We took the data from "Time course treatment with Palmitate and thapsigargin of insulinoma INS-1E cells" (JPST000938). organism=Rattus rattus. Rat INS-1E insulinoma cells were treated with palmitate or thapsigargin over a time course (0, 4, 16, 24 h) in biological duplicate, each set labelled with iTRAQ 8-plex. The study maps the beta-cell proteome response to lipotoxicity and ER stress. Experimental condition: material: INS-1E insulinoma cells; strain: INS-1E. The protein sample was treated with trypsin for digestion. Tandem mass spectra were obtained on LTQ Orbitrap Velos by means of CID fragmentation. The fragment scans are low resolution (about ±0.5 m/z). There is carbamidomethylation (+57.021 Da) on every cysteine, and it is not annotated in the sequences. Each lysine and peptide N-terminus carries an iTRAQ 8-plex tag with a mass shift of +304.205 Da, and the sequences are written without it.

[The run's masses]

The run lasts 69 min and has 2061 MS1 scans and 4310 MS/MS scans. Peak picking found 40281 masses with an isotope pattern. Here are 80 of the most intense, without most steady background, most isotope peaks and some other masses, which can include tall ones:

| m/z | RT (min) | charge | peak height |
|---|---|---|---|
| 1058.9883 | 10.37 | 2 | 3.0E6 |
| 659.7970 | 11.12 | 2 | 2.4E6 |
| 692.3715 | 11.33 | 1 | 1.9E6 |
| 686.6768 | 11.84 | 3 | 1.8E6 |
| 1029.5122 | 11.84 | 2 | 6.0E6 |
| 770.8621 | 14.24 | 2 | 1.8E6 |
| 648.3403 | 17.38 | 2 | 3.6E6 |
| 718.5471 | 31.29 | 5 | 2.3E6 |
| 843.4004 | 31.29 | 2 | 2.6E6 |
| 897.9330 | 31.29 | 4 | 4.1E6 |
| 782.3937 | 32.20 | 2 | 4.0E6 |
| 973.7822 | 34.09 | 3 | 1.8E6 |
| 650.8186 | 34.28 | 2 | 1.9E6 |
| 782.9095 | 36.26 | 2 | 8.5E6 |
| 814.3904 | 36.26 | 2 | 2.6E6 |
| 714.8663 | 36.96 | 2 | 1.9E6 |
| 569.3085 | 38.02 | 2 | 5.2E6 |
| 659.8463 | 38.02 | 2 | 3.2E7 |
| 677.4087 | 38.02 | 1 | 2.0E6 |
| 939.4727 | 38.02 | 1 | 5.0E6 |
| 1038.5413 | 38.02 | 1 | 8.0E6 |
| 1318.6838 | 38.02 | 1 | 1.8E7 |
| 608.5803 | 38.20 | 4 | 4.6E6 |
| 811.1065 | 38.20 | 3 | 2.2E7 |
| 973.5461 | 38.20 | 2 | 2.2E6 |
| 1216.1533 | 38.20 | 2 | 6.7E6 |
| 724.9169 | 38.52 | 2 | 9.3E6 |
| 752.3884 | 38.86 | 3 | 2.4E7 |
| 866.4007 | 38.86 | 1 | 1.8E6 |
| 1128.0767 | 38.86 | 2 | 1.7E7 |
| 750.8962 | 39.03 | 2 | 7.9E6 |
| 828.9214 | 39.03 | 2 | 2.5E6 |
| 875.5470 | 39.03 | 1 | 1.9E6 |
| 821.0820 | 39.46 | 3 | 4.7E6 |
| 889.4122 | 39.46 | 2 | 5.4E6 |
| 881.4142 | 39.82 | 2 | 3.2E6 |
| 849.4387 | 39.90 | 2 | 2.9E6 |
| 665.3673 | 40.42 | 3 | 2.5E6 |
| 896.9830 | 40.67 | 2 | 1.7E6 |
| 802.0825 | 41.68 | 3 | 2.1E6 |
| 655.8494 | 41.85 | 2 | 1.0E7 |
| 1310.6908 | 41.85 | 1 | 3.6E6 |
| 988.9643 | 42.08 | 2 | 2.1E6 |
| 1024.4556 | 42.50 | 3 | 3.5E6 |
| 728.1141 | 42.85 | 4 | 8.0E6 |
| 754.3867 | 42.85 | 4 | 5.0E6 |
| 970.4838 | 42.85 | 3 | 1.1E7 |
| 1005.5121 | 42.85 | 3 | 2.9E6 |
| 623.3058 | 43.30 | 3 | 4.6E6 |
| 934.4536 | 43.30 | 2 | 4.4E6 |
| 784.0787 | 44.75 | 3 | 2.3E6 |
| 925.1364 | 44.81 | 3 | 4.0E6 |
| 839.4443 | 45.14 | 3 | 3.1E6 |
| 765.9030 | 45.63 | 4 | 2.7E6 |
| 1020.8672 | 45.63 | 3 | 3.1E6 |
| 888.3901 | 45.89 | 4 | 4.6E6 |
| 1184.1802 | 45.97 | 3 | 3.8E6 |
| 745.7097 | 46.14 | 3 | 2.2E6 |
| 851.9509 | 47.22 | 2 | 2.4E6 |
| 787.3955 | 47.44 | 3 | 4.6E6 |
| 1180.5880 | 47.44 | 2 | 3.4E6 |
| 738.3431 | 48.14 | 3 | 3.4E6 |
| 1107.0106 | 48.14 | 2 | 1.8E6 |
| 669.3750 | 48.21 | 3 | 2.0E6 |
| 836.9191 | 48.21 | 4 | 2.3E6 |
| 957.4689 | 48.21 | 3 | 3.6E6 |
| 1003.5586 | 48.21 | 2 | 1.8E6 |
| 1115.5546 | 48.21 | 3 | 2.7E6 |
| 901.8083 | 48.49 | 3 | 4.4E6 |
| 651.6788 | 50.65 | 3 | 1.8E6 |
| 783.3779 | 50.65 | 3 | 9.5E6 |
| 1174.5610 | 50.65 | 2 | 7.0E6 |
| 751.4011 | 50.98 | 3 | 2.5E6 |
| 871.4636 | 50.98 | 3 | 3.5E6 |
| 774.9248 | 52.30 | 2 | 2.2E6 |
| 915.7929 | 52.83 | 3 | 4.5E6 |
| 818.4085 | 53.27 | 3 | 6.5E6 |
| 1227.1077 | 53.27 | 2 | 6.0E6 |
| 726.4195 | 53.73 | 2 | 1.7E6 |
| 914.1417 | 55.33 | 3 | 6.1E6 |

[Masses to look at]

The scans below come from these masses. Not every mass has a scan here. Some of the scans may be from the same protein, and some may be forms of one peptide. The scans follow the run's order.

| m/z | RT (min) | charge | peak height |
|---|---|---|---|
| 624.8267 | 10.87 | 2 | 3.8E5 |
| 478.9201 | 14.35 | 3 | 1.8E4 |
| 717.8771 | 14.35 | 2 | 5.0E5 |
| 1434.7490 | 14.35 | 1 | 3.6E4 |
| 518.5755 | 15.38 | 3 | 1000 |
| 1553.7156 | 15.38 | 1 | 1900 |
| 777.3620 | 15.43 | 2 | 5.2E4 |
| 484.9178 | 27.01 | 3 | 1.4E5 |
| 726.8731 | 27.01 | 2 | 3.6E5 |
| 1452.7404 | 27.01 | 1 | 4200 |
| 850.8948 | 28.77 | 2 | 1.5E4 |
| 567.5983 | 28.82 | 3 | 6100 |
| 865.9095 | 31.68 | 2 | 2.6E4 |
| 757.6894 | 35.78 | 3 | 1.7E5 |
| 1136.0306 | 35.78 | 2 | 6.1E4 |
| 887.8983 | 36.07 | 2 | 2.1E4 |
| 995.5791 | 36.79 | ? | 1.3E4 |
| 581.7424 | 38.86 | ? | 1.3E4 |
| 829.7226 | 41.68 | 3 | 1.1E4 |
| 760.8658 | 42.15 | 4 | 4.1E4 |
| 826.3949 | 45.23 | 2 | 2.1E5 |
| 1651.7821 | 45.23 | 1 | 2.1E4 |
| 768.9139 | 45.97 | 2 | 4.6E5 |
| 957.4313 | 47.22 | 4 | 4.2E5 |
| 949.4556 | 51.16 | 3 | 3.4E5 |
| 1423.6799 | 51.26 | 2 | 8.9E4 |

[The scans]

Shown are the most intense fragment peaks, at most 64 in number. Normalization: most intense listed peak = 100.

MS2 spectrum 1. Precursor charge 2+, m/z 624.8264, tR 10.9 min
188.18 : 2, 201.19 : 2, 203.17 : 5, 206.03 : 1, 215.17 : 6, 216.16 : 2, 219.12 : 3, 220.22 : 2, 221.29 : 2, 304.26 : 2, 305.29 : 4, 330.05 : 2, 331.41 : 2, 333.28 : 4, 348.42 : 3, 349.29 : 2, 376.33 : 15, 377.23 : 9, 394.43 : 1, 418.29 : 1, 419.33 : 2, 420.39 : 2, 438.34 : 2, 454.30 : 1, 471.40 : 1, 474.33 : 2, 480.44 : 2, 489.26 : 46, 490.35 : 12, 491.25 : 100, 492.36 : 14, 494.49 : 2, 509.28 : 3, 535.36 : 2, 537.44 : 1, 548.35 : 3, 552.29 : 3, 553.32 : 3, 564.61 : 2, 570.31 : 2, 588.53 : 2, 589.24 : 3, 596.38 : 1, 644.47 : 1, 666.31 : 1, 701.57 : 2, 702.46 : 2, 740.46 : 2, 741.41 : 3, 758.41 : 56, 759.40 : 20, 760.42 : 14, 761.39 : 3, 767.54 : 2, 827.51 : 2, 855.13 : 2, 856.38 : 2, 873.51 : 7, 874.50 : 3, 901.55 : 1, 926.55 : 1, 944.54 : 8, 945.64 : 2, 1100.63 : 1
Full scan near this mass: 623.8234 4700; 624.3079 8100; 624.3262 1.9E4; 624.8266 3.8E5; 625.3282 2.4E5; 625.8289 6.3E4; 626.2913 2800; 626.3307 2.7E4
Rank 1: ASTHGCRR (40%)
Fragment ions: 491.25 -> y3, 548.35 -> y4, 873.51 -> y7, 376.33 -> b1, 701.57 -> b4, 758.41 -> b5, 474.33 -> y3-NH3, 856.38 -> y7-NH3, 741.41 -> b5-NH3, 348.42 -> a1, 492.36 -> y3 iso1, 759.40 -> b5 iso1, 874.50 -> y7 iso1

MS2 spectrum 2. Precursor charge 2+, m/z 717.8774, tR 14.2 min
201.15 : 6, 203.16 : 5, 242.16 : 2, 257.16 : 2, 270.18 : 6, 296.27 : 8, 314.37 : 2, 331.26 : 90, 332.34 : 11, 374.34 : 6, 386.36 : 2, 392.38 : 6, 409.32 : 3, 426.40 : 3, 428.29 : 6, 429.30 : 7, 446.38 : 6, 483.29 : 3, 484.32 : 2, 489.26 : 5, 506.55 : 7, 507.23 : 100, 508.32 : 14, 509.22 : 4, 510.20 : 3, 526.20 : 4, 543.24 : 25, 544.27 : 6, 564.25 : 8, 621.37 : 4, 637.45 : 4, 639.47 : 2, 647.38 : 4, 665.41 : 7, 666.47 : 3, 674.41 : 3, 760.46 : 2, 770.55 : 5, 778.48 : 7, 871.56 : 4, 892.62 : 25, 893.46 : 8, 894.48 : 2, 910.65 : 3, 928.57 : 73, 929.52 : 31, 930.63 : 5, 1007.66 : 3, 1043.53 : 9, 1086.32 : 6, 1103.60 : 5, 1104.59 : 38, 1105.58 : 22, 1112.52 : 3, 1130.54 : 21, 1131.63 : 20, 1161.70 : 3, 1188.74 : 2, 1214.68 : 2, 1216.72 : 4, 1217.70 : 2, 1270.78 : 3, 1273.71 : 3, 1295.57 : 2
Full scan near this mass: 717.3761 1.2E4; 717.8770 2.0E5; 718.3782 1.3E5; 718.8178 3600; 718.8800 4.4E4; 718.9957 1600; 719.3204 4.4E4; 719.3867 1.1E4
Rank 1: SDGTLNPN[Deamidated]GVR (99%)
Fragment ions: 331.26 -> y3, 446.38 -> y4, 543.24 -> y5, 770.55 -> y7, 871.56 -> y8, 928.57 -> y9, 1043.53 -> y10, 392.38 -> b1, 507.23 -> b2, 564.25 -> b3, 665.41 -> b4, 778.48 -> b5, 892.62 -> b6, 1104.59 -> b8, 1161.70 -> b9, 257.16 -> y2-NH3, 428.29 -> y4-H2O, 429.30 -> y4-NH3, 910.65 -> y9-H2O, 489.26 -> b2-H2O, 647.38 -> b4-H2O, 760.46 -> b5-H2O, 637.45 -> a4, 508.32 -> b2 iso1, 544.27 -> y5 iso1, 666.47 -> b4 iso1, 893.46 -> b6 iso1, 929.52 -> y9 iso1, 1105.58 -> b8 iso1

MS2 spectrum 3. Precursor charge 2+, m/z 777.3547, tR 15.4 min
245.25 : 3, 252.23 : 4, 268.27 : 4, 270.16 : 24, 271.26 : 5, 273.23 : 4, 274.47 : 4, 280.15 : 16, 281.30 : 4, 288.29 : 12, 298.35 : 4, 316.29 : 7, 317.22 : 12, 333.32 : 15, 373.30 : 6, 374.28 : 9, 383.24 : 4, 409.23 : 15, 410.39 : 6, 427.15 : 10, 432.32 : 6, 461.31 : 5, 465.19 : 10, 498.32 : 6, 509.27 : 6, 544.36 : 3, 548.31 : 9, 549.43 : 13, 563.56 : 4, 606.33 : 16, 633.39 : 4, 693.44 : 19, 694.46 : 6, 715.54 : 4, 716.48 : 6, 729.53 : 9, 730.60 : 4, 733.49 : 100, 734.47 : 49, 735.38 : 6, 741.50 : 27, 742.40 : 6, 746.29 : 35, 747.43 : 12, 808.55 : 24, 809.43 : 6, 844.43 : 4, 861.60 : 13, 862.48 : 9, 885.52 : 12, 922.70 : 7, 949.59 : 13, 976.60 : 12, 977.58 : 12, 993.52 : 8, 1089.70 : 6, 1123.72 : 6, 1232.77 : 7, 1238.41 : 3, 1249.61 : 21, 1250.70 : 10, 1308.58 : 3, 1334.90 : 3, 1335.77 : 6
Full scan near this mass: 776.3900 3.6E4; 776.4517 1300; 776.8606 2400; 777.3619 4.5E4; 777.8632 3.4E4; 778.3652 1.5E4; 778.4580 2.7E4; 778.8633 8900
Rank 1: CLDDNAEDAAR (90%)
Fragment ions: 317.22 -> y3, 432.32 -> y4, 746.29 -> y7, 861.60 -> y8, 1089.70 -> y10, 465.19 -> b1, 693.44 -> b3, 808.55 -> b4, 993.52 -> b6, 1308.58 -> b9, 544.36 -> y5-NH3, 729.53 -> y7-NH3, 844.43 -> y8-NH3, 976.60 -> y9 or b6-NH3, 694.46 -> b3 iso1, 730.60 -> y7-NH3 iso1, 747.43 -> y7 iso1, 809.43 -> b4 iso1, 862.48 -> y8 iso1

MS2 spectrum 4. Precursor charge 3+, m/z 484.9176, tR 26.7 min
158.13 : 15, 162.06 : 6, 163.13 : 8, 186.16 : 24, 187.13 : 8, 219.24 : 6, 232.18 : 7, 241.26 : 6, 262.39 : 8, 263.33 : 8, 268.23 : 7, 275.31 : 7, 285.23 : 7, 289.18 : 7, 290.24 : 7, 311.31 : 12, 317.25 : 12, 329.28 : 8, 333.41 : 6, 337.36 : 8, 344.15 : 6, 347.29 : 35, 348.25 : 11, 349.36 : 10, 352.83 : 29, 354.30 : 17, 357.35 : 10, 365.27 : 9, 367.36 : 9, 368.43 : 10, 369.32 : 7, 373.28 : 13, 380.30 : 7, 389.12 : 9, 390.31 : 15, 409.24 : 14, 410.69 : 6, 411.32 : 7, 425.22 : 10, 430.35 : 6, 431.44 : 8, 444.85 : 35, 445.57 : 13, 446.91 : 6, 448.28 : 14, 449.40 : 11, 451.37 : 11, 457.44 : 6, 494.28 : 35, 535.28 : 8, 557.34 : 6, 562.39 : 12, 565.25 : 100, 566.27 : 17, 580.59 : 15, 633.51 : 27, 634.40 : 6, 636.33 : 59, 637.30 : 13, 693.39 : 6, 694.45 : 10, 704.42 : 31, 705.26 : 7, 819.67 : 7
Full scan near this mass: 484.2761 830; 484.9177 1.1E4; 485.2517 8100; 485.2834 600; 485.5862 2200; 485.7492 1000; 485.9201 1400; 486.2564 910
Rank 1: DAAAALAAM[Oxidation]N[Deamidated]GR (98%)
Fragment ions: 232.18 -> y2, 347.29 -> y3, 494.28 -> y4, 565.25 -> y5, 636.33 -> y6, 410.69 -> y8^2, 562.39 -> b3, 633.51 -> b4, 704.42 -> b5, 409.24 -> b6^2, 444.85 -> b7^2, 158.13 -> y1-NH3, 566.27 -> y5 iso1, 634.40 -> b4 iso1, 637.30 -> y6 iso1, 705.26 -> b5 iso1

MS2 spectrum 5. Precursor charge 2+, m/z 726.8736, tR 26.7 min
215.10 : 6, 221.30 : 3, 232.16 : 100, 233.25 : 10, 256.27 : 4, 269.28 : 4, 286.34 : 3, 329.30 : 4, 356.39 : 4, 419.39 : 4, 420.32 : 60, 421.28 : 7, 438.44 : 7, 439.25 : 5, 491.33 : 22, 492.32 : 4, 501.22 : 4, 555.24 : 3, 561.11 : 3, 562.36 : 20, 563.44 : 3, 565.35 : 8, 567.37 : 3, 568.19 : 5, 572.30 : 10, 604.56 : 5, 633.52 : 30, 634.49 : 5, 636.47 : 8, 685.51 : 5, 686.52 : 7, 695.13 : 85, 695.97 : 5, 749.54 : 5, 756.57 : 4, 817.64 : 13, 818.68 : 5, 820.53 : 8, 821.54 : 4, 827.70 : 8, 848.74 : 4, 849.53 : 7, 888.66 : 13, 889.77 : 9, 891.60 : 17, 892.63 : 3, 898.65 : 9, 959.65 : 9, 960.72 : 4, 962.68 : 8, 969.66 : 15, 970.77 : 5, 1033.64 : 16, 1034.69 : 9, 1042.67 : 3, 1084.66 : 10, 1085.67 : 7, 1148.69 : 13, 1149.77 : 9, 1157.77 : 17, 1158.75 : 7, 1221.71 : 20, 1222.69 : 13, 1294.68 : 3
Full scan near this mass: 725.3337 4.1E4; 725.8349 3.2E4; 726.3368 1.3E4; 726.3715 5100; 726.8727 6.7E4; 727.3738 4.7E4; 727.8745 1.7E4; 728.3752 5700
Same neutral mass as scan 4, at another charge and at about the same time. The peaks in common include that scan's b3, b4, y2, y5 and y6.
Rank 1: DAAAALAAM[Oxidation]N[Deamidated]GR (99%)
Fragment ions: 232.16 -> y2, 565.35 -> y5, 636.47 -> y6, 749.54 -> y7, 820.53 -> y8, 891.60 -> y9, 962.68 -> y10, 1033.64 -> y11, 420.32 -> b1, 491.33 -> b2, 562.36 -> b3, 633.52 -> b4, 817.64 -> b6, 888.66 -> b7, 959.65 -> b8, 1221.71 -> b10, 329.30 -> y3-H2O, 686.52 -> b5-H2O, 421.28 -> b1 iso1, 492.32 -> b2 iso1, 563.44 -> b3 iso1, 634.49 -> b4 iso1, 818.68 -> b6 iso1, 821.54 -> y8 iso1, 892.63 -> y9 iso1, 960.72 -> b8 iso1, 1034.69 -> y11 iso1, 1222.69 -> b10 iso1

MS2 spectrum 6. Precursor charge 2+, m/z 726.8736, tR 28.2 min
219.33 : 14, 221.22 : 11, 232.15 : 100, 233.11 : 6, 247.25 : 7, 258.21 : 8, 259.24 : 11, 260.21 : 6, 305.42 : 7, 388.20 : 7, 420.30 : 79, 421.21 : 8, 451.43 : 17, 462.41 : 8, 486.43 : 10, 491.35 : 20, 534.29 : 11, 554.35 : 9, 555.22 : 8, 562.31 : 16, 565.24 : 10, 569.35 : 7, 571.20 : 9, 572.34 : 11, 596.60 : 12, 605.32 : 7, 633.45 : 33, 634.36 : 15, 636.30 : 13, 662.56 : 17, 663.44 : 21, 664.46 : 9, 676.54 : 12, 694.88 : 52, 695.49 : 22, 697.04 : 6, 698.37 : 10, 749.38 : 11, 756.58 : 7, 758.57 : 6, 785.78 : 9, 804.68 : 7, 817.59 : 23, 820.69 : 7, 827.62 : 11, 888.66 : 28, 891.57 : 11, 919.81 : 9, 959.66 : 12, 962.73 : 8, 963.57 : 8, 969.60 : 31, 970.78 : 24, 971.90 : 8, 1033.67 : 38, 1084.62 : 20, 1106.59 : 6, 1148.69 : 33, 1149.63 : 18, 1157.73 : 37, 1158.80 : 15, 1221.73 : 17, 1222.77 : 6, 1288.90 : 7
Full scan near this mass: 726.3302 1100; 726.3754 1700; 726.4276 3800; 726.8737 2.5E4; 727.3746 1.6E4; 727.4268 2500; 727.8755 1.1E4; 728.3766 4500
The same precursor as scan 5, but 2 min later. Recurring here: that scan's b8, b10, y2, y5, y6, y7, y9 and y11.
Rank 1: DAAAALAAM[Oxidation]N[Deamidated]GR (99%)
Fragment ions: 232.15 -> y2, 565.24 -> y5, 636.30 -> y6, 749.38 -> y7, 891.57 -> y9, 1033.67 -> y11, 420.30 -> b1, 491.35 -> b2, 562.31 -> b3, 633.45 -> b4, 817.59 -> b6, 888.66 -> b7, 959.66 -> b8, 1106.59 -> b9, 1221.73 -> b10, 534.29 -> a3, 605.32 -> a4, 676.54 -> a5, 421.21 -> b1 iso1, 634.36 -> b4 iso1, 1222.77 -> b10 iso1

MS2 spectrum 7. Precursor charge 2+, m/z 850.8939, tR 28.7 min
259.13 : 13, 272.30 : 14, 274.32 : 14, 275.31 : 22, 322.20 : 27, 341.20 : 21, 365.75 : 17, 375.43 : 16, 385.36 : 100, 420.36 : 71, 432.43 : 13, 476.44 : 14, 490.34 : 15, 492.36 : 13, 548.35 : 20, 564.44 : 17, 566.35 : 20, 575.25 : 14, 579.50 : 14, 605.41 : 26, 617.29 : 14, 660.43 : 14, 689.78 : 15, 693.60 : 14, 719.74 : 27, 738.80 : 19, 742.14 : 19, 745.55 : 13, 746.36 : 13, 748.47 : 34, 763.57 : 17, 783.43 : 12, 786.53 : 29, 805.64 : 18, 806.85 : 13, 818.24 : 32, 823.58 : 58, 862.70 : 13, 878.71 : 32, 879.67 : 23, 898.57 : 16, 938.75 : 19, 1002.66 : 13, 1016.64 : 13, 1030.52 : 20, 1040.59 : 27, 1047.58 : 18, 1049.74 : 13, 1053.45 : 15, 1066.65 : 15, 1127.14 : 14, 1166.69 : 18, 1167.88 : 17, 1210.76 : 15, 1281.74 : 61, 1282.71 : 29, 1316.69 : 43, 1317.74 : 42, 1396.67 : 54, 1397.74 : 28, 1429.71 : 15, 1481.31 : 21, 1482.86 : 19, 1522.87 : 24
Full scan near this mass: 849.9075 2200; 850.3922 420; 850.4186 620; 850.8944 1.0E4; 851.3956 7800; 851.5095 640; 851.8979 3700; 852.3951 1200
Rank 1: DAGSQDCYDIPR (99%)
Fragment ions: 272.30 -> y2, 385.36 -> y3, 823.58 -> y6, 938.75 -> y7, 1066.65 -> y8, 1210.76 -> y10, 1281.74 -> y11, 420.36 -> b1, 548.35 -> b3, 763.57 -> b5, 878.71 -> b6, 1316.69 -> b9, 1429.71 -> b10, 745.55 -> b5-H2O, 746.36 -> b5-NH3, 879.67 -> b6 iso1, 1282.71 -> y11 iso1, 1317.74 -> b9 iso1

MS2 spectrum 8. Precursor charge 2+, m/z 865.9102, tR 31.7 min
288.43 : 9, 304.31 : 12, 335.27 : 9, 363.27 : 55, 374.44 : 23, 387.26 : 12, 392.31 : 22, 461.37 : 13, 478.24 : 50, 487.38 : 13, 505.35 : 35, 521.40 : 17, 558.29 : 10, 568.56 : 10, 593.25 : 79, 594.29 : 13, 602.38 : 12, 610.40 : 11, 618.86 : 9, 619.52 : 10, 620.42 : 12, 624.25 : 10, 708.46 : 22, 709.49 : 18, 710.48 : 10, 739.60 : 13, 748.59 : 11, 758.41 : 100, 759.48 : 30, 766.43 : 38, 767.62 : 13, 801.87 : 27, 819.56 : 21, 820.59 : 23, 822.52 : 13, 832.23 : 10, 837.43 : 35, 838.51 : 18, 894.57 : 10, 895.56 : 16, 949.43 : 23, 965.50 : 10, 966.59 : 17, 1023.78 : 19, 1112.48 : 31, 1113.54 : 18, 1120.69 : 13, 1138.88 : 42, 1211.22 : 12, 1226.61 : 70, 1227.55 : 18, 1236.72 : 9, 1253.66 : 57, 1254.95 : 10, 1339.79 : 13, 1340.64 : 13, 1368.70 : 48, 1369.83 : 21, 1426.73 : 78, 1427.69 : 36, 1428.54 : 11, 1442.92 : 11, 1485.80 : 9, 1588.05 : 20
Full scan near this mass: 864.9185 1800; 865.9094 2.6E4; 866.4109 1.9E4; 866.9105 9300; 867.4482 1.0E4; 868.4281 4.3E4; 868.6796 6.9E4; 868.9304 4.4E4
Rank 1: SLNFQEDDDTSR (99%)
Fragment ions: 363.27 -> y3, 478.24 -> y4, 593.25 -> y5, 708.46 -> y6, 837.43 -> y7, 965.50 -> y8, 1112.48 -> y9, 1226.61 -> y10, 392.31 -> b1, 505.35 -> b2, 619.52 -> b3, 766.43 -> b4, 894.57 -> b5, 1253.66 -> b8, 1368.70 -> b9, 487.38 -> b2-H2O, 602.38 -> b3-NH3, 748.59 -> b4-H2O, 1120.69 -> b7-H2O, 1236.72 -> b8-NH3, 594.29 -> y5 iso1, 767.62 -> b4 iso1, 838.51 -> y7 iso1, 1113.54 -> y9 iso1, 1227.55 -> y10 iso1, 1369.83 -> b9 iso1

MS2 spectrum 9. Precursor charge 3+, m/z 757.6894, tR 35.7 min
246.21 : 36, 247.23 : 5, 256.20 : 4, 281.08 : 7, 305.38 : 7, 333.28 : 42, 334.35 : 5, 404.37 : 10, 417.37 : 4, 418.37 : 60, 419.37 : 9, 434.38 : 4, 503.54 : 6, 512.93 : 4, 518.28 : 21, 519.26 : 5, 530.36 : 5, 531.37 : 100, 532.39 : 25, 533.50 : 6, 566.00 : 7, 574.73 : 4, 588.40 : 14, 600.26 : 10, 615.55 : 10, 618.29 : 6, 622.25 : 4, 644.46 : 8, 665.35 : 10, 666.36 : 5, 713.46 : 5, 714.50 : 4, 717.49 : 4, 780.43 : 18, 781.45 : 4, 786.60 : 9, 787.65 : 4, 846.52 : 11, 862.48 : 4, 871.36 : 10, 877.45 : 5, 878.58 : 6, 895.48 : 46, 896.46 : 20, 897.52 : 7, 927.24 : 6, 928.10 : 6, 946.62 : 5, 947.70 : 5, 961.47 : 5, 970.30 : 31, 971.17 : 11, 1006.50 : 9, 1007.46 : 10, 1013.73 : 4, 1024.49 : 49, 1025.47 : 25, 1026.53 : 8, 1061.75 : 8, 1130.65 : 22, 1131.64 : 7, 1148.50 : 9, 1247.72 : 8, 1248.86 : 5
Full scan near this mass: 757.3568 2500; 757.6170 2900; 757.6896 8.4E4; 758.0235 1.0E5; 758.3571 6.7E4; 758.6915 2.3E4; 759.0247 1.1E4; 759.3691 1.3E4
Rank 1: LIGPTCDSVEDDM[Oxidation]NASAR (99%)
Fragment ions: 246.21 -> y2, 333.28 -> y3, 404.37 -> y4, 518.28 -> y5, 665.35 -> y6, 780.43 -> y7, 895.48 -> y8, 1024.49 -> y9, 512.93 -> y9^2, 418.37 -> b1, 531.37 -> b2, 588.40 -> b3, 786.60 -> b5, 946.62 -> b6, 1061.75 -> b7, 1148.50 -> b8, 1247.72 -> b9, 970.30 -> b15^2, 1013.73 -> b16^2, 1007.46 -> y9-NH3, 1130.65 -> b8-H2O, 615.55 -> b9-H2O^2, 503.54 -> a2, 419.37 -> b1 iso1, 519.26 -> y5 iso1, 532.39 -> b2 iso1, 666.36 -> y6 iso1, 781.45 -> y7 iso1, 787.65 -> b5 iso1, 896.46 -> y8 iso1, 1025.47 -> y9 iso1, 1131.64 -> b8-H2O iso1, 1248.86 -> b9 iso1

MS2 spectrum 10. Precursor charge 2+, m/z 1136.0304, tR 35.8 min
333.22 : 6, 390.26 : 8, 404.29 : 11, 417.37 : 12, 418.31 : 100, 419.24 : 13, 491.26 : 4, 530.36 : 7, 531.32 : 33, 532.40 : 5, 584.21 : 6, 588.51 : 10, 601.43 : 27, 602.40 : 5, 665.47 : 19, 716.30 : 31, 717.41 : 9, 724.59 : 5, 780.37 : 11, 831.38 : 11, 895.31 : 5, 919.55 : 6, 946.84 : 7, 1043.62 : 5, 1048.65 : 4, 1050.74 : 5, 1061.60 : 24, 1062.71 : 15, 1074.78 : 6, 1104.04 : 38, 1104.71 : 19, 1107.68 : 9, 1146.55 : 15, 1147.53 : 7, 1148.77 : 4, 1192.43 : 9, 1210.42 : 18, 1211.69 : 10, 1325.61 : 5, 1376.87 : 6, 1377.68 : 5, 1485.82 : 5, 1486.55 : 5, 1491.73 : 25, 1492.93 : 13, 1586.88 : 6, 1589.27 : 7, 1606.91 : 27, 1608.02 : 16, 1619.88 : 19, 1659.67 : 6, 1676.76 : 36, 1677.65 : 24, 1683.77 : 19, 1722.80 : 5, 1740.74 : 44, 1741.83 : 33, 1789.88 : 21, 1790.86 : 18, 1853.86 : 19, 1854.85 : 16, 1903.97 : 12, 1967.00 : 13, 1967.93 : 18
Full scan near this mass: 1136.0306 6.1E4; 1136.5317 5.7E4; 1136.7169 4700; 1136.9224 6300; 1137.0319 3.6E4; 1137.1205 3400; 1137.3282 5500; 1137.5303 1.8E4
Same neutral mass as scan 9, in a different charge state and at about the same time. Shared peaks include scan 9's b2, b3, b7, y3, y4, y6, y7 and y8.
Rank 1: LIGPTCDSVEDDM[Oxidation]NASAR (99%)
Fragment ions: 333.22 -> y3, 404.29 -> y4, 665.47 -> y6, 780.37 -> y7, 895.31 -> y8, 1210.42 -> y11, 1325.61 -> y12, 1485.82 -> y13, 1586.88 -> y14, 1683.77 -> y15, 1740.74 -> y16, 1853.86 -> y17, 418.31 -> b1, 531.32 -> b2, 588.51 -> b3, 1061.60 -> b7, 1376.87 -> b10, 1491.73 -> b11, 1606.91 -> b12, 1192.43 -> y11-H2O, 1722.80 -> y16-H2O, 1043.62 -> b7-H2O, 390.26 -> a1, 419.24 -> b1 iso1, 532.40 -> b2 iso1, 1062.71 -> b7 iso1, 1377.68 -> b10 iso1, 1492.93 -> b11 iso1, 1608.02 -> b12 iso1, 1741.83 -> y16 iso1, 1854.85 -> y17 iso1

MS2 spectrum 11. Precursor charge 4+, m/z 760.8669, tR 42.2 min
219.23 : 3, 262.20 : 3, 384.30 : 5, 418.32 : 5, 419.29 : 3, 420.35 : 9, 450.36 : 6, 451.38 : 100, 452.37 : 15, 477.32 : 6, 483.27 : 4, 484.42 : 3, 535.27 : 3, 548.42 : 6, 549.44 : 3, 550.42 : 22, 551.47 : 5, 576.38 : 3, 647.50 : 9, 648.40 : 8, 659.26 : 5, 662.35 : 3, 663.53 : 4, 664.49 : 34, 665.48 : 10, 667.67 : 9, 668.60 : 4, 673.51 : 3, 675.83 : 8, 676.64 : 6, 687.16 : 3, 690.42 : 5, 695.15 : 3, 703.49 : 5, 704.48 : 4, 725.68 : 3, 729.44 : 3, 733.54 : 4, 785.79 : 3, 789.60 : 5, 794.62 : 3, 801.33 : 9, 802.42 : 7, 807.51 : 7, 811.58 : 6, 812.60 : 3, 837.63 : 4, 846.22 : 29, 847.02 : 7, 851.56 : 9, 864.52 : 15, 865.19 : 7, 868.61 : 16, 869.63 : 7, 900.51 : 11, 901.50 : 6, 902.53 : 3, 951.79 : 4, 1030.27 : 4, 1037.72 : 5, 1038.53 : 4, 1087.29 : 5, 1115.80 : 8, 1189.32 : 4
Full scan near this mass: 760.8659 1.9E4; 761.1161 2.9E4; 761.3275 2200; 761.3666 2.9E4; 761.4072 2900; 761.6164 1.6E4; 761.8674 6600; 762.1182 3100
Rank 1: GGSGGGGGSSGGSYGGSSGGGRGGSSSGGGVK (80%)
Fragment ions: 451.38 -> y1, 550.42 -> y2, 664.49 -> y4, 846.22 -> y29^3, 647.50 -> y4-NH3, 452.37 -> y1 iso1, 551.47 -> y2 iso1, 665.48 -> y4 iso1

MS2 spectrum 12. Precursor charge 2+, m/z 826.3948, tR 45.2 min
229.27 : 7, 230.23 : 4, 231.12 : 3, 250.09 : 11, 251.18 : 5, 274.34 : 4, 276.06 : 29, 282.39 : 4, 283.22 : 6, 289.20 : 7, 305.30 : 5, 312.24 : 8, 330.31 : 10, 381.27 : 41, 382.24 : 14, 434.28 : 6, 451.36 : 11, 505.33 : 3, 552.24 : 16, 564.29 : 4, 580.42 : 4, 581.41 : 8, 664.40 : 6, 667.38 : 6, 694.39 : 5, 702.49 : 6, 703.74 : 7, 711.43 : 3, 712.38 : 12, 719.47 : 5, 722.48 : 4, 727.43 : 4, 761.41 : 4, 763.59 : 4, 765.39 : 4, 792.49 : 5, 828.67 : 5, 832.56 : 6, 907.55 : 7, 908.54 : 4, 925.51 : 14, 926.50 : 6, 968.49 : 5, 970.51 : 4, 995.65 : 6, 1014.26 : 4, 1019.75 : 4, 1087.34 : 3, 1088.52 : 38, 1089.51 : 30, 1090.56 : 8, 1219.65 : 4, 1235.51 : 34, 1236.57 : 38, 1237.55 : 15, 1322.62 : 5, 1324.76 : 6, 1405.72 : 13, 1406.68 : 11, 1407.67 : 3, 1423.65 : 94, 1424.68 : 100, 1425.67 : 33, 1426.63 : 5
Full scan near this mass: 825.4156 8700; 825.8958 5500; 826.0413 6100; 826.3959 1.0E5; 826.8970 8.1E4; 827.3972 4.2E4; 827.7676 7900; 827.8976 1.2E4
Rank 1: ETECTYFSTPL (99%)
Fragment ions: 229.27 -> y2, 330.31 -> y3, 564.29 -> y5, 727.43 -> y6, 434.28 -> b1, 664.40 -> b3, 925.51 -> b5, 1088.52 -> b6, 1235.51 -> b7, 1322.62 -> b8, 1423.65 -> b9, 312.24 -> y3-H2O, 970.51 -> y8-H2O, 907.55 -> b5-H2O, 1405.72 -> b9-H2O, 908.54 -> b5-H2O iso1, 926.50 -> b5 iso1, 1089.51 -> b6 iso1, 1406.68 -> b9-H2O iso1, 1424.68 -> b9 iso1

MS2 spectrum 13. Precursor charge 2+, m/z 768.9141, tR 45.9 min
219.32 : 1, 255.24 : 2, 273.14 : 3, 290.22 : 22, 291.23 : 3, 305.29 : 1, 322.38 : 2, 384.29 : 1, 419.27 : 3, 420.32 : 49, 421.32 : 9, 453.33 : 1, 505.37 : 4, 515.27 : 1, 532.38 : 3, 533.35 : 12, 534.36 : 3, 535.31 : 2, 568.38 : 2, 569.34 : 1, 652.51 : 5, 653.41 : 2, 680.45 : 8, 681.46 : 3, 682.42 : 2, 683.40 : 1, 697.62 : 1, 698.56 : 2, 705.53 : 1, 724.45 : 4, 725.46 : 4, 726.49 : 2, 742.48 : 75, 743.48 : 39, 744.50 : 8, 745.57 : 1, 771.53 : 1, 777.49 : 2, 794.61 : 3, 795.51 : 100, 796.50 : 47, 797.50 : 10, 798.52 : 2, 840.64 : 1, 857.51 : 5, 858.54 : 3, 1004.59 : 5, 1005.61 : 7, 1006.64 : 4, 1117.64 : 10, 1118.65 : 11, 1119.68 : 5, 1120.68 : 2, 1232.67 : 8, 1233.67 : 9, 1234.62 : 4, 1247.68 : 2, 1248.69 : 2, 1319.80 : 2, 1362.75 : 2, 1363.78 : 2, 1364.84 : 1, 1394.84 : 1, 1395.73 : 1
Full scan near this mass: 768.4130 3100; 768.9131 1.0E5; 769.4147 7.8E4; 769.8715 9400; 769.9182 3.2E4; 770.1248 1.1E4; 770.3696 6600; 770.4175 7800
Rank 1: DLFDPIIEDR (99%)
Fragment ions: 290.22 -> y2, 419.27 -> y3, 532.38 -> y4, 742.48 -> y6, 857.51 -> y7, 1004.59 -> y8, 1117.64 -> y9, 420.32 -> b1, 533.35 -> b2, 680.45 -> b3, 795.51 -> b4, 1005.61 -> b6, 1118.65 -> b7, 1247.68 -> b8, 1362.75 -> b9, 273.14 -> y2-NH3, 724.45 -> y6-H2O, 505.37 -> a2, 652.51 -> a3, 421.32 -> b1 iso1, 534.36 -> b2 iso1, 681.46 -> b3 iso1, 743.48 -> y6 iso1, 796.50 -> b4 iso1, 858.54 -> y7 iso1, 1006.64 -> b6 iso1, 1119.68 -> b7 iso1

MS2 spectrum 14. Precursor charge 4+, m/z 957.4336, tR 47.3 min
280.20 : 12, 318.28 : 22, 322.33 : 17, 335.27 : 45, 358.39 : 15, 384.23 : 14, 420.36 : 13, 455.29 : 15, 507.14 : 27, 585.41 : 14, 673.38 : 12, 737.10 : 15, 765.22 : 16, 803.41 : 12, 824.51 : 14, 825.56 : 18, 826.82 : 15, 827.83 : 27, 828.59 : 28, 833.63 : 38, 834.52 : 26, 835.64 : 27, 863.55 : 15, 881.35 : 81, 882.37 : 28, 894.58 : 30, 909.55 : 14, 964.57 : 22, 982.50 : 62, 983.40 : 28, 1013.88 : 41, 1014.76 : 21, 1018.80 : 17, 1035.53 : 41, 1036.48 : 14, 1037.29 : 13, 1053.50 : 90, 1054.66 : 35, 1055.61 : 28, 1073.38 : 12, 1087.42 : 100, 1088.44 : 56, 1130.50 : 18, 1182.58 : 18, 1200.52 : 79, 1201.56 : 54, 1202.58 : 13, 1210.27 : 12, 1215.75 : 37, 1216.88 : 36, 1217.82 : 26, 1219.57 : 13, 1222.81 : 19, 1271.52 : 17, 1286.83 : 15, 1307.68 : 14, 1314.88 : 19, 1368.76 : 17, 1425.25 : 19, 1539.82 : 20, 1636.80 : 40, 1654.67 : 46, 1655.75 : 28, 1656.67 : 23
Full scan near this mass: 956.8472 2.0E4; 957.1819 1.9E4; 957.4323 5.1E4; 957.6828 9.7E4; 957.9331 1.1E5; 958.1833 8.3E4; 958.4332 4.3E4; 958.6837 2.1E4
Rank 1: unidentified

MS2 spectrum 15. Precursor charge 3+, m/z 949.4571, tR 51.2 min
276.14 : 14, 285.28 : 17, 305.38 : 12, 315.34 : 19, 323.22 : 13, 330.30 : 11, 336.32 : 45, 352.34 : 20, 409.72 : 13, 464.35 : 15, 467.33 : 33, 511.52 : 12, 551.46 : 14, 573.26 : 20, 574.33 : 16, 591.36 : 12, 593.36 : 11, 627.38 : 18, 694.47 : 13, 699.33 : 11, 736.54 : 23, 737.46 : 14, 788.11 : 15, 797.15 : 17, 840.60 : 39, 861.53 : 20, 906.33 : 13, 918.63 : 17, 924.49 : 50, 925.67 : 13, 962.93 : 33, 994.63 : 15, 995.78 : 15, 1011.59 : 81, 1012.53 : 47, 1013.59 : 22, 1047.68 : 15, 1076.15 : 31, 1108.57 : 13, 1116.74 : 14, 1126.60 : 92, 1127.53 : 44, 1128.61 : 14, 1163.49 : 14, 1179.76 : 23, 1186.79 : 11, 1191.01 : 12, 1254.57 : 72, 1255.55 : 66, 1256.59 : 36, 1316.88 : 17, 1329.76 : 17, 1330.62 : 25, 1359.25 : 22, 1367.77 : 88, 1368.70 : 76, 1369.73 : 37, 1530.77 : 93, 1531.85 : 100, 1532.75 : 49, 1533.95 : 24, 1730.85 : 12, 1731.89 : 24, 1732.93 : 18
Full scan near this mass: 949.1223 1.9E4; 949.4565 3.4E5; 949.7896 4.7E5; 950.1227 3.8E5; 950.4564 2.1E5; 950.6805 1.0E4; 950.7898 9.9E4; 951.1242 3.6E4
Rank 1: TYRDYLSLYLQDSPEACDYGL (99%)
Fragment ions: 352.34 -> y3, 467.33 -> y4, 627.38 -> y5, 924.49 -> y8, 1011.59 -> y9, 1126.60 -> y10, 1254.57 -> y11, 1367.77 -> y12, 1530.77 -> y13, 1730.85 -> y15, 285.28 -> b2^2, 840.60 -> b4, 1116.74 -> b6, 1316.88 -> b8, 797.15 -> b10^2, 918.63 -> b12^2, 1191.01 -> b17^2, 1329.76 -> b19^2, 1108.57 -> y10-H2O, 551.46 -> b2-H2O, 1186.79 -> b7-NH3, 788.11 -> b10-H2O^2, 925.67 -> y8 iso1, 1012.53 -> y9 iso1, 1127.53 -> y10 iso1, 1255.55 -> y11 iso1, 1368.70 -> y12 iso1, 1531.85 -> y13 iso1

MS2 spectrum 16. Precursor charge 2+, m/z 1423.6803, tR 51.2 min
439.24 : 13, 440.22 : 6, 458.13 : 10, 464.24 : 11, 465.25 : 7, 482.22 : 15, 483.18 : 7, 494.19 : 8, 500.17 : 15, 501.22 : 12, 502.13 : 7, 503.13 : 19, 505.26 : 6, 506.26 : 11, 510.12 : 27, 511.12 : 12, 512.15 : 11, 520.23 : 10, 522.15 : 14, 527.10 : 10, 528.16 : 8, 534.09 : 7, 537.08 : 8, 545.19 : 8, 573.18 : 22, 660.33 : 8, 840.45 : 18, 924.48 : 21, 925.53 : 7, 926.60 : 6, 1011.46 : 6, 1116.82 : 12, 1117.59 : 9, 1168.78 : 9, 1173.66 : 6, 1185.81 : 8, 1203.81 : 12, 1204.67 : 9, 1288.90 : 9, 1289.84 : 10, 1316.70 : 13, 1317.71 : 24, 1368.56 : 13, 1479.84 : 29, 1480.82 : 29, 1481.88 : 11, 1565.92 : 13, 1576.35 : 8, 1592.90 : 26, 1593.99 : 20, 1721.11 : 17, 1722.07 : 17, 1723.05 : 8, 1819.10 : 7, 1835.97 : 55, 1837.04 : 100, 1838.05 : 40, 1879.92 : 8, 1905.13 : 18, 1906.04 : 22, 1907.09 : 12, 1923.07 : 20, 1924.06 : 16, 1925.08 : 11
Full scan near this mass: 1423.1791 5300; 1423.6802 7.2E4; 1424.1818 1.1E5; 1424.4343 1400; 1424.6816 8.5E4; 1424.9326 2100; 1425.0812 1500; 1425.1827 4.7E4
Same neutral mass as scan 15, at another charge and at about the same time. The peaks in common include scan 15's b4, b6, b8, y8 and y9.
Rank 1: TYRDYLSLYLQDSPEACDYGL (90%)
Fragment ions: 924.48 -> y8, 1011.46 -> y9, 840.45 -> b4, 1116.82 -> b6, 1203.81 -> b7, 1316.70 -> b8, 1479.84 -> b9, 1592.90 -> b10, 1721.11 -> b11, 1835.97 -> b12, 1923.07 -> b13, 1185.81 -> b7-H2O, 1819.10 -> b12-NH3, 925.53 -> y8 iso1, 1204.67 -> b7 iso1, 1480.82 -> b9 iso1, 1593.99 -> b10 iso1, 1722.07 -> b11 iso1, 1924.06 -> b13 iso1

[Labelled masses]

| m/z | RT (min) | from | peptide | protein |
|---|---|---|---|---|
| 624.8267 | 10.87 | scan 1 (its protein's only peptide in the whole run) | ASTHGCRR (only a guess) | Pcsk7, if the peptide is right (rests on one peptide) |
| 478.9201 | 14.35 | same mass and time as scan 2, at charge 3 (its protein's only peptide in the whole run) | SDGTLNPN[Deamidated]GVR | Aacs (rests on one peptide) |
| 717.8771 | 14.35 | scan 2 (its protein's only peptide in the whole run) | SDGTLNPN[Deamidated]GVR | Aacs (rests on one peptide) |
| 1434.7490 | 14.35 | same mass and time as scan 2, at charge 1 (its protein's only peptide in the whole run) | SDGTLNPN[Deamidated]GVR | Aacs (rests on one peptide) |
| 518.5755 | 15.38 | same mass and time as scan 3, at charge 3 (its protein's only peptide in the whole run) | CLDDNAEDAAR | Coa6 (rests on one peptide) |
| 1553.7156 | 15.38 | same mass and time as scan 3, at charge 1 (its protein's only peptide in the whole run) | CLDDNAEDAAR | Coa6 (rests on one peptide) |
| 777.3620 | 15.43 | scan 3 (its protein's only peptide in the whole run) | CLDDNAEDAAR | Coa6 (rests on one peptide) |
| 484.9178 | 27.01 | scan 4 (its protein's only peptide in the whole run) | DAAAALAAM[Oxidation]N[Deamidated]GR | Tial1 (rests on one peptide) |
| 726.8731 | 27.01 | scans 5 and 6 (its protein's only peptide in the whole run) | DAAAALAAM[Oxidation]N[Deamidated]GR | Tial1 (rests on one peptide) |
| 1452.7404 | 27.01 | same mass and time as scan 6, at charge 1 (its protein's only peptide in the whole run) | DAAAALAAM[Oxidation]N[Deamidated]GR | Tial1 (rests on one peptide) |
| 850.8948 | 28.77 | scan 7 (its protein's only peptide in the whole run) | DAGSQDCYDIPR | Gab1 (rests on one peptide) |
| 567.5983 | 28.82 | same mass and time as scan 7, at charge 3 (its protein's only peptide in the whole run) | DAGSQDCYDIPR | Gab1 (rests on one peptide) |
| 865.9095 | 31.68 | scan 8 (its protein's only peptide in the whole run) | SLNFQEDDDTSR | Phax (rests on one peptide) |
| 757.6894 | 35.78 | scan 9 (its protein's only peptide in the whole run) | LIGPTCDSVEDDM[Oxidation]NASAR | Herc2 (rests on one peptide) |
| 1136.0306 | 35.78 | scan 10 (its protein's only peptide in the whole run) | LIGPTCDSVEDDM[Oxidation]NASAR | Herc2 (rests on one peptide) |
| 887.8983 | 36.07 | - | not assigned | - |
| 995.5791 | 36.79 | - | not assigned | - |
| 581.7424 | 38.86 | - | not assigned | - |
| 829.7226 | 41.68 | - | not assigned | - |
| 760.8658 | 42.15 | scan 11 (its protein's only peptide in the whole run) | GGSGGGGGSSGGSYGGSSGGGRGGSSSGGGVK (uncertain) | Krt1 (or a close relative), a contaminant, if the peptide is right (rests on one peptide) |
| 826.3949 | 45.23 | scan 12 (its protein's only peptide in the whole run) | ETECTYFSTPL | Mdh2 (rests on one peptide) |
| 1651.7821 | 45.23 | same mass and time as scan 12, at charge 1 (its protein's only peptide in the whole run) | ETECTYFSTPL | Mdh2 (rests on one peptide) |
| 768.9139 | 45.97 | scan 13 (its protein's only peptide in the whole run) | DLFDPIIEDR | Ckb (rests on one peptide) |
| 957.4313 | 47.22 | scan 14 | not assigned | - |
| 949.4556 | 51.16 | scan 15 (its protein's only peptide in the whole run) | TYRDYLSLYLQDSPEACDYGL | Gsto1 (rests on one peptide) |
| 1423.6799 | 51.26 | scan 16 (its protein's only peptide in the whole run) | TYRDYLSLYLQDSPEACDYGL | Gsto1 (rests on one peptide) |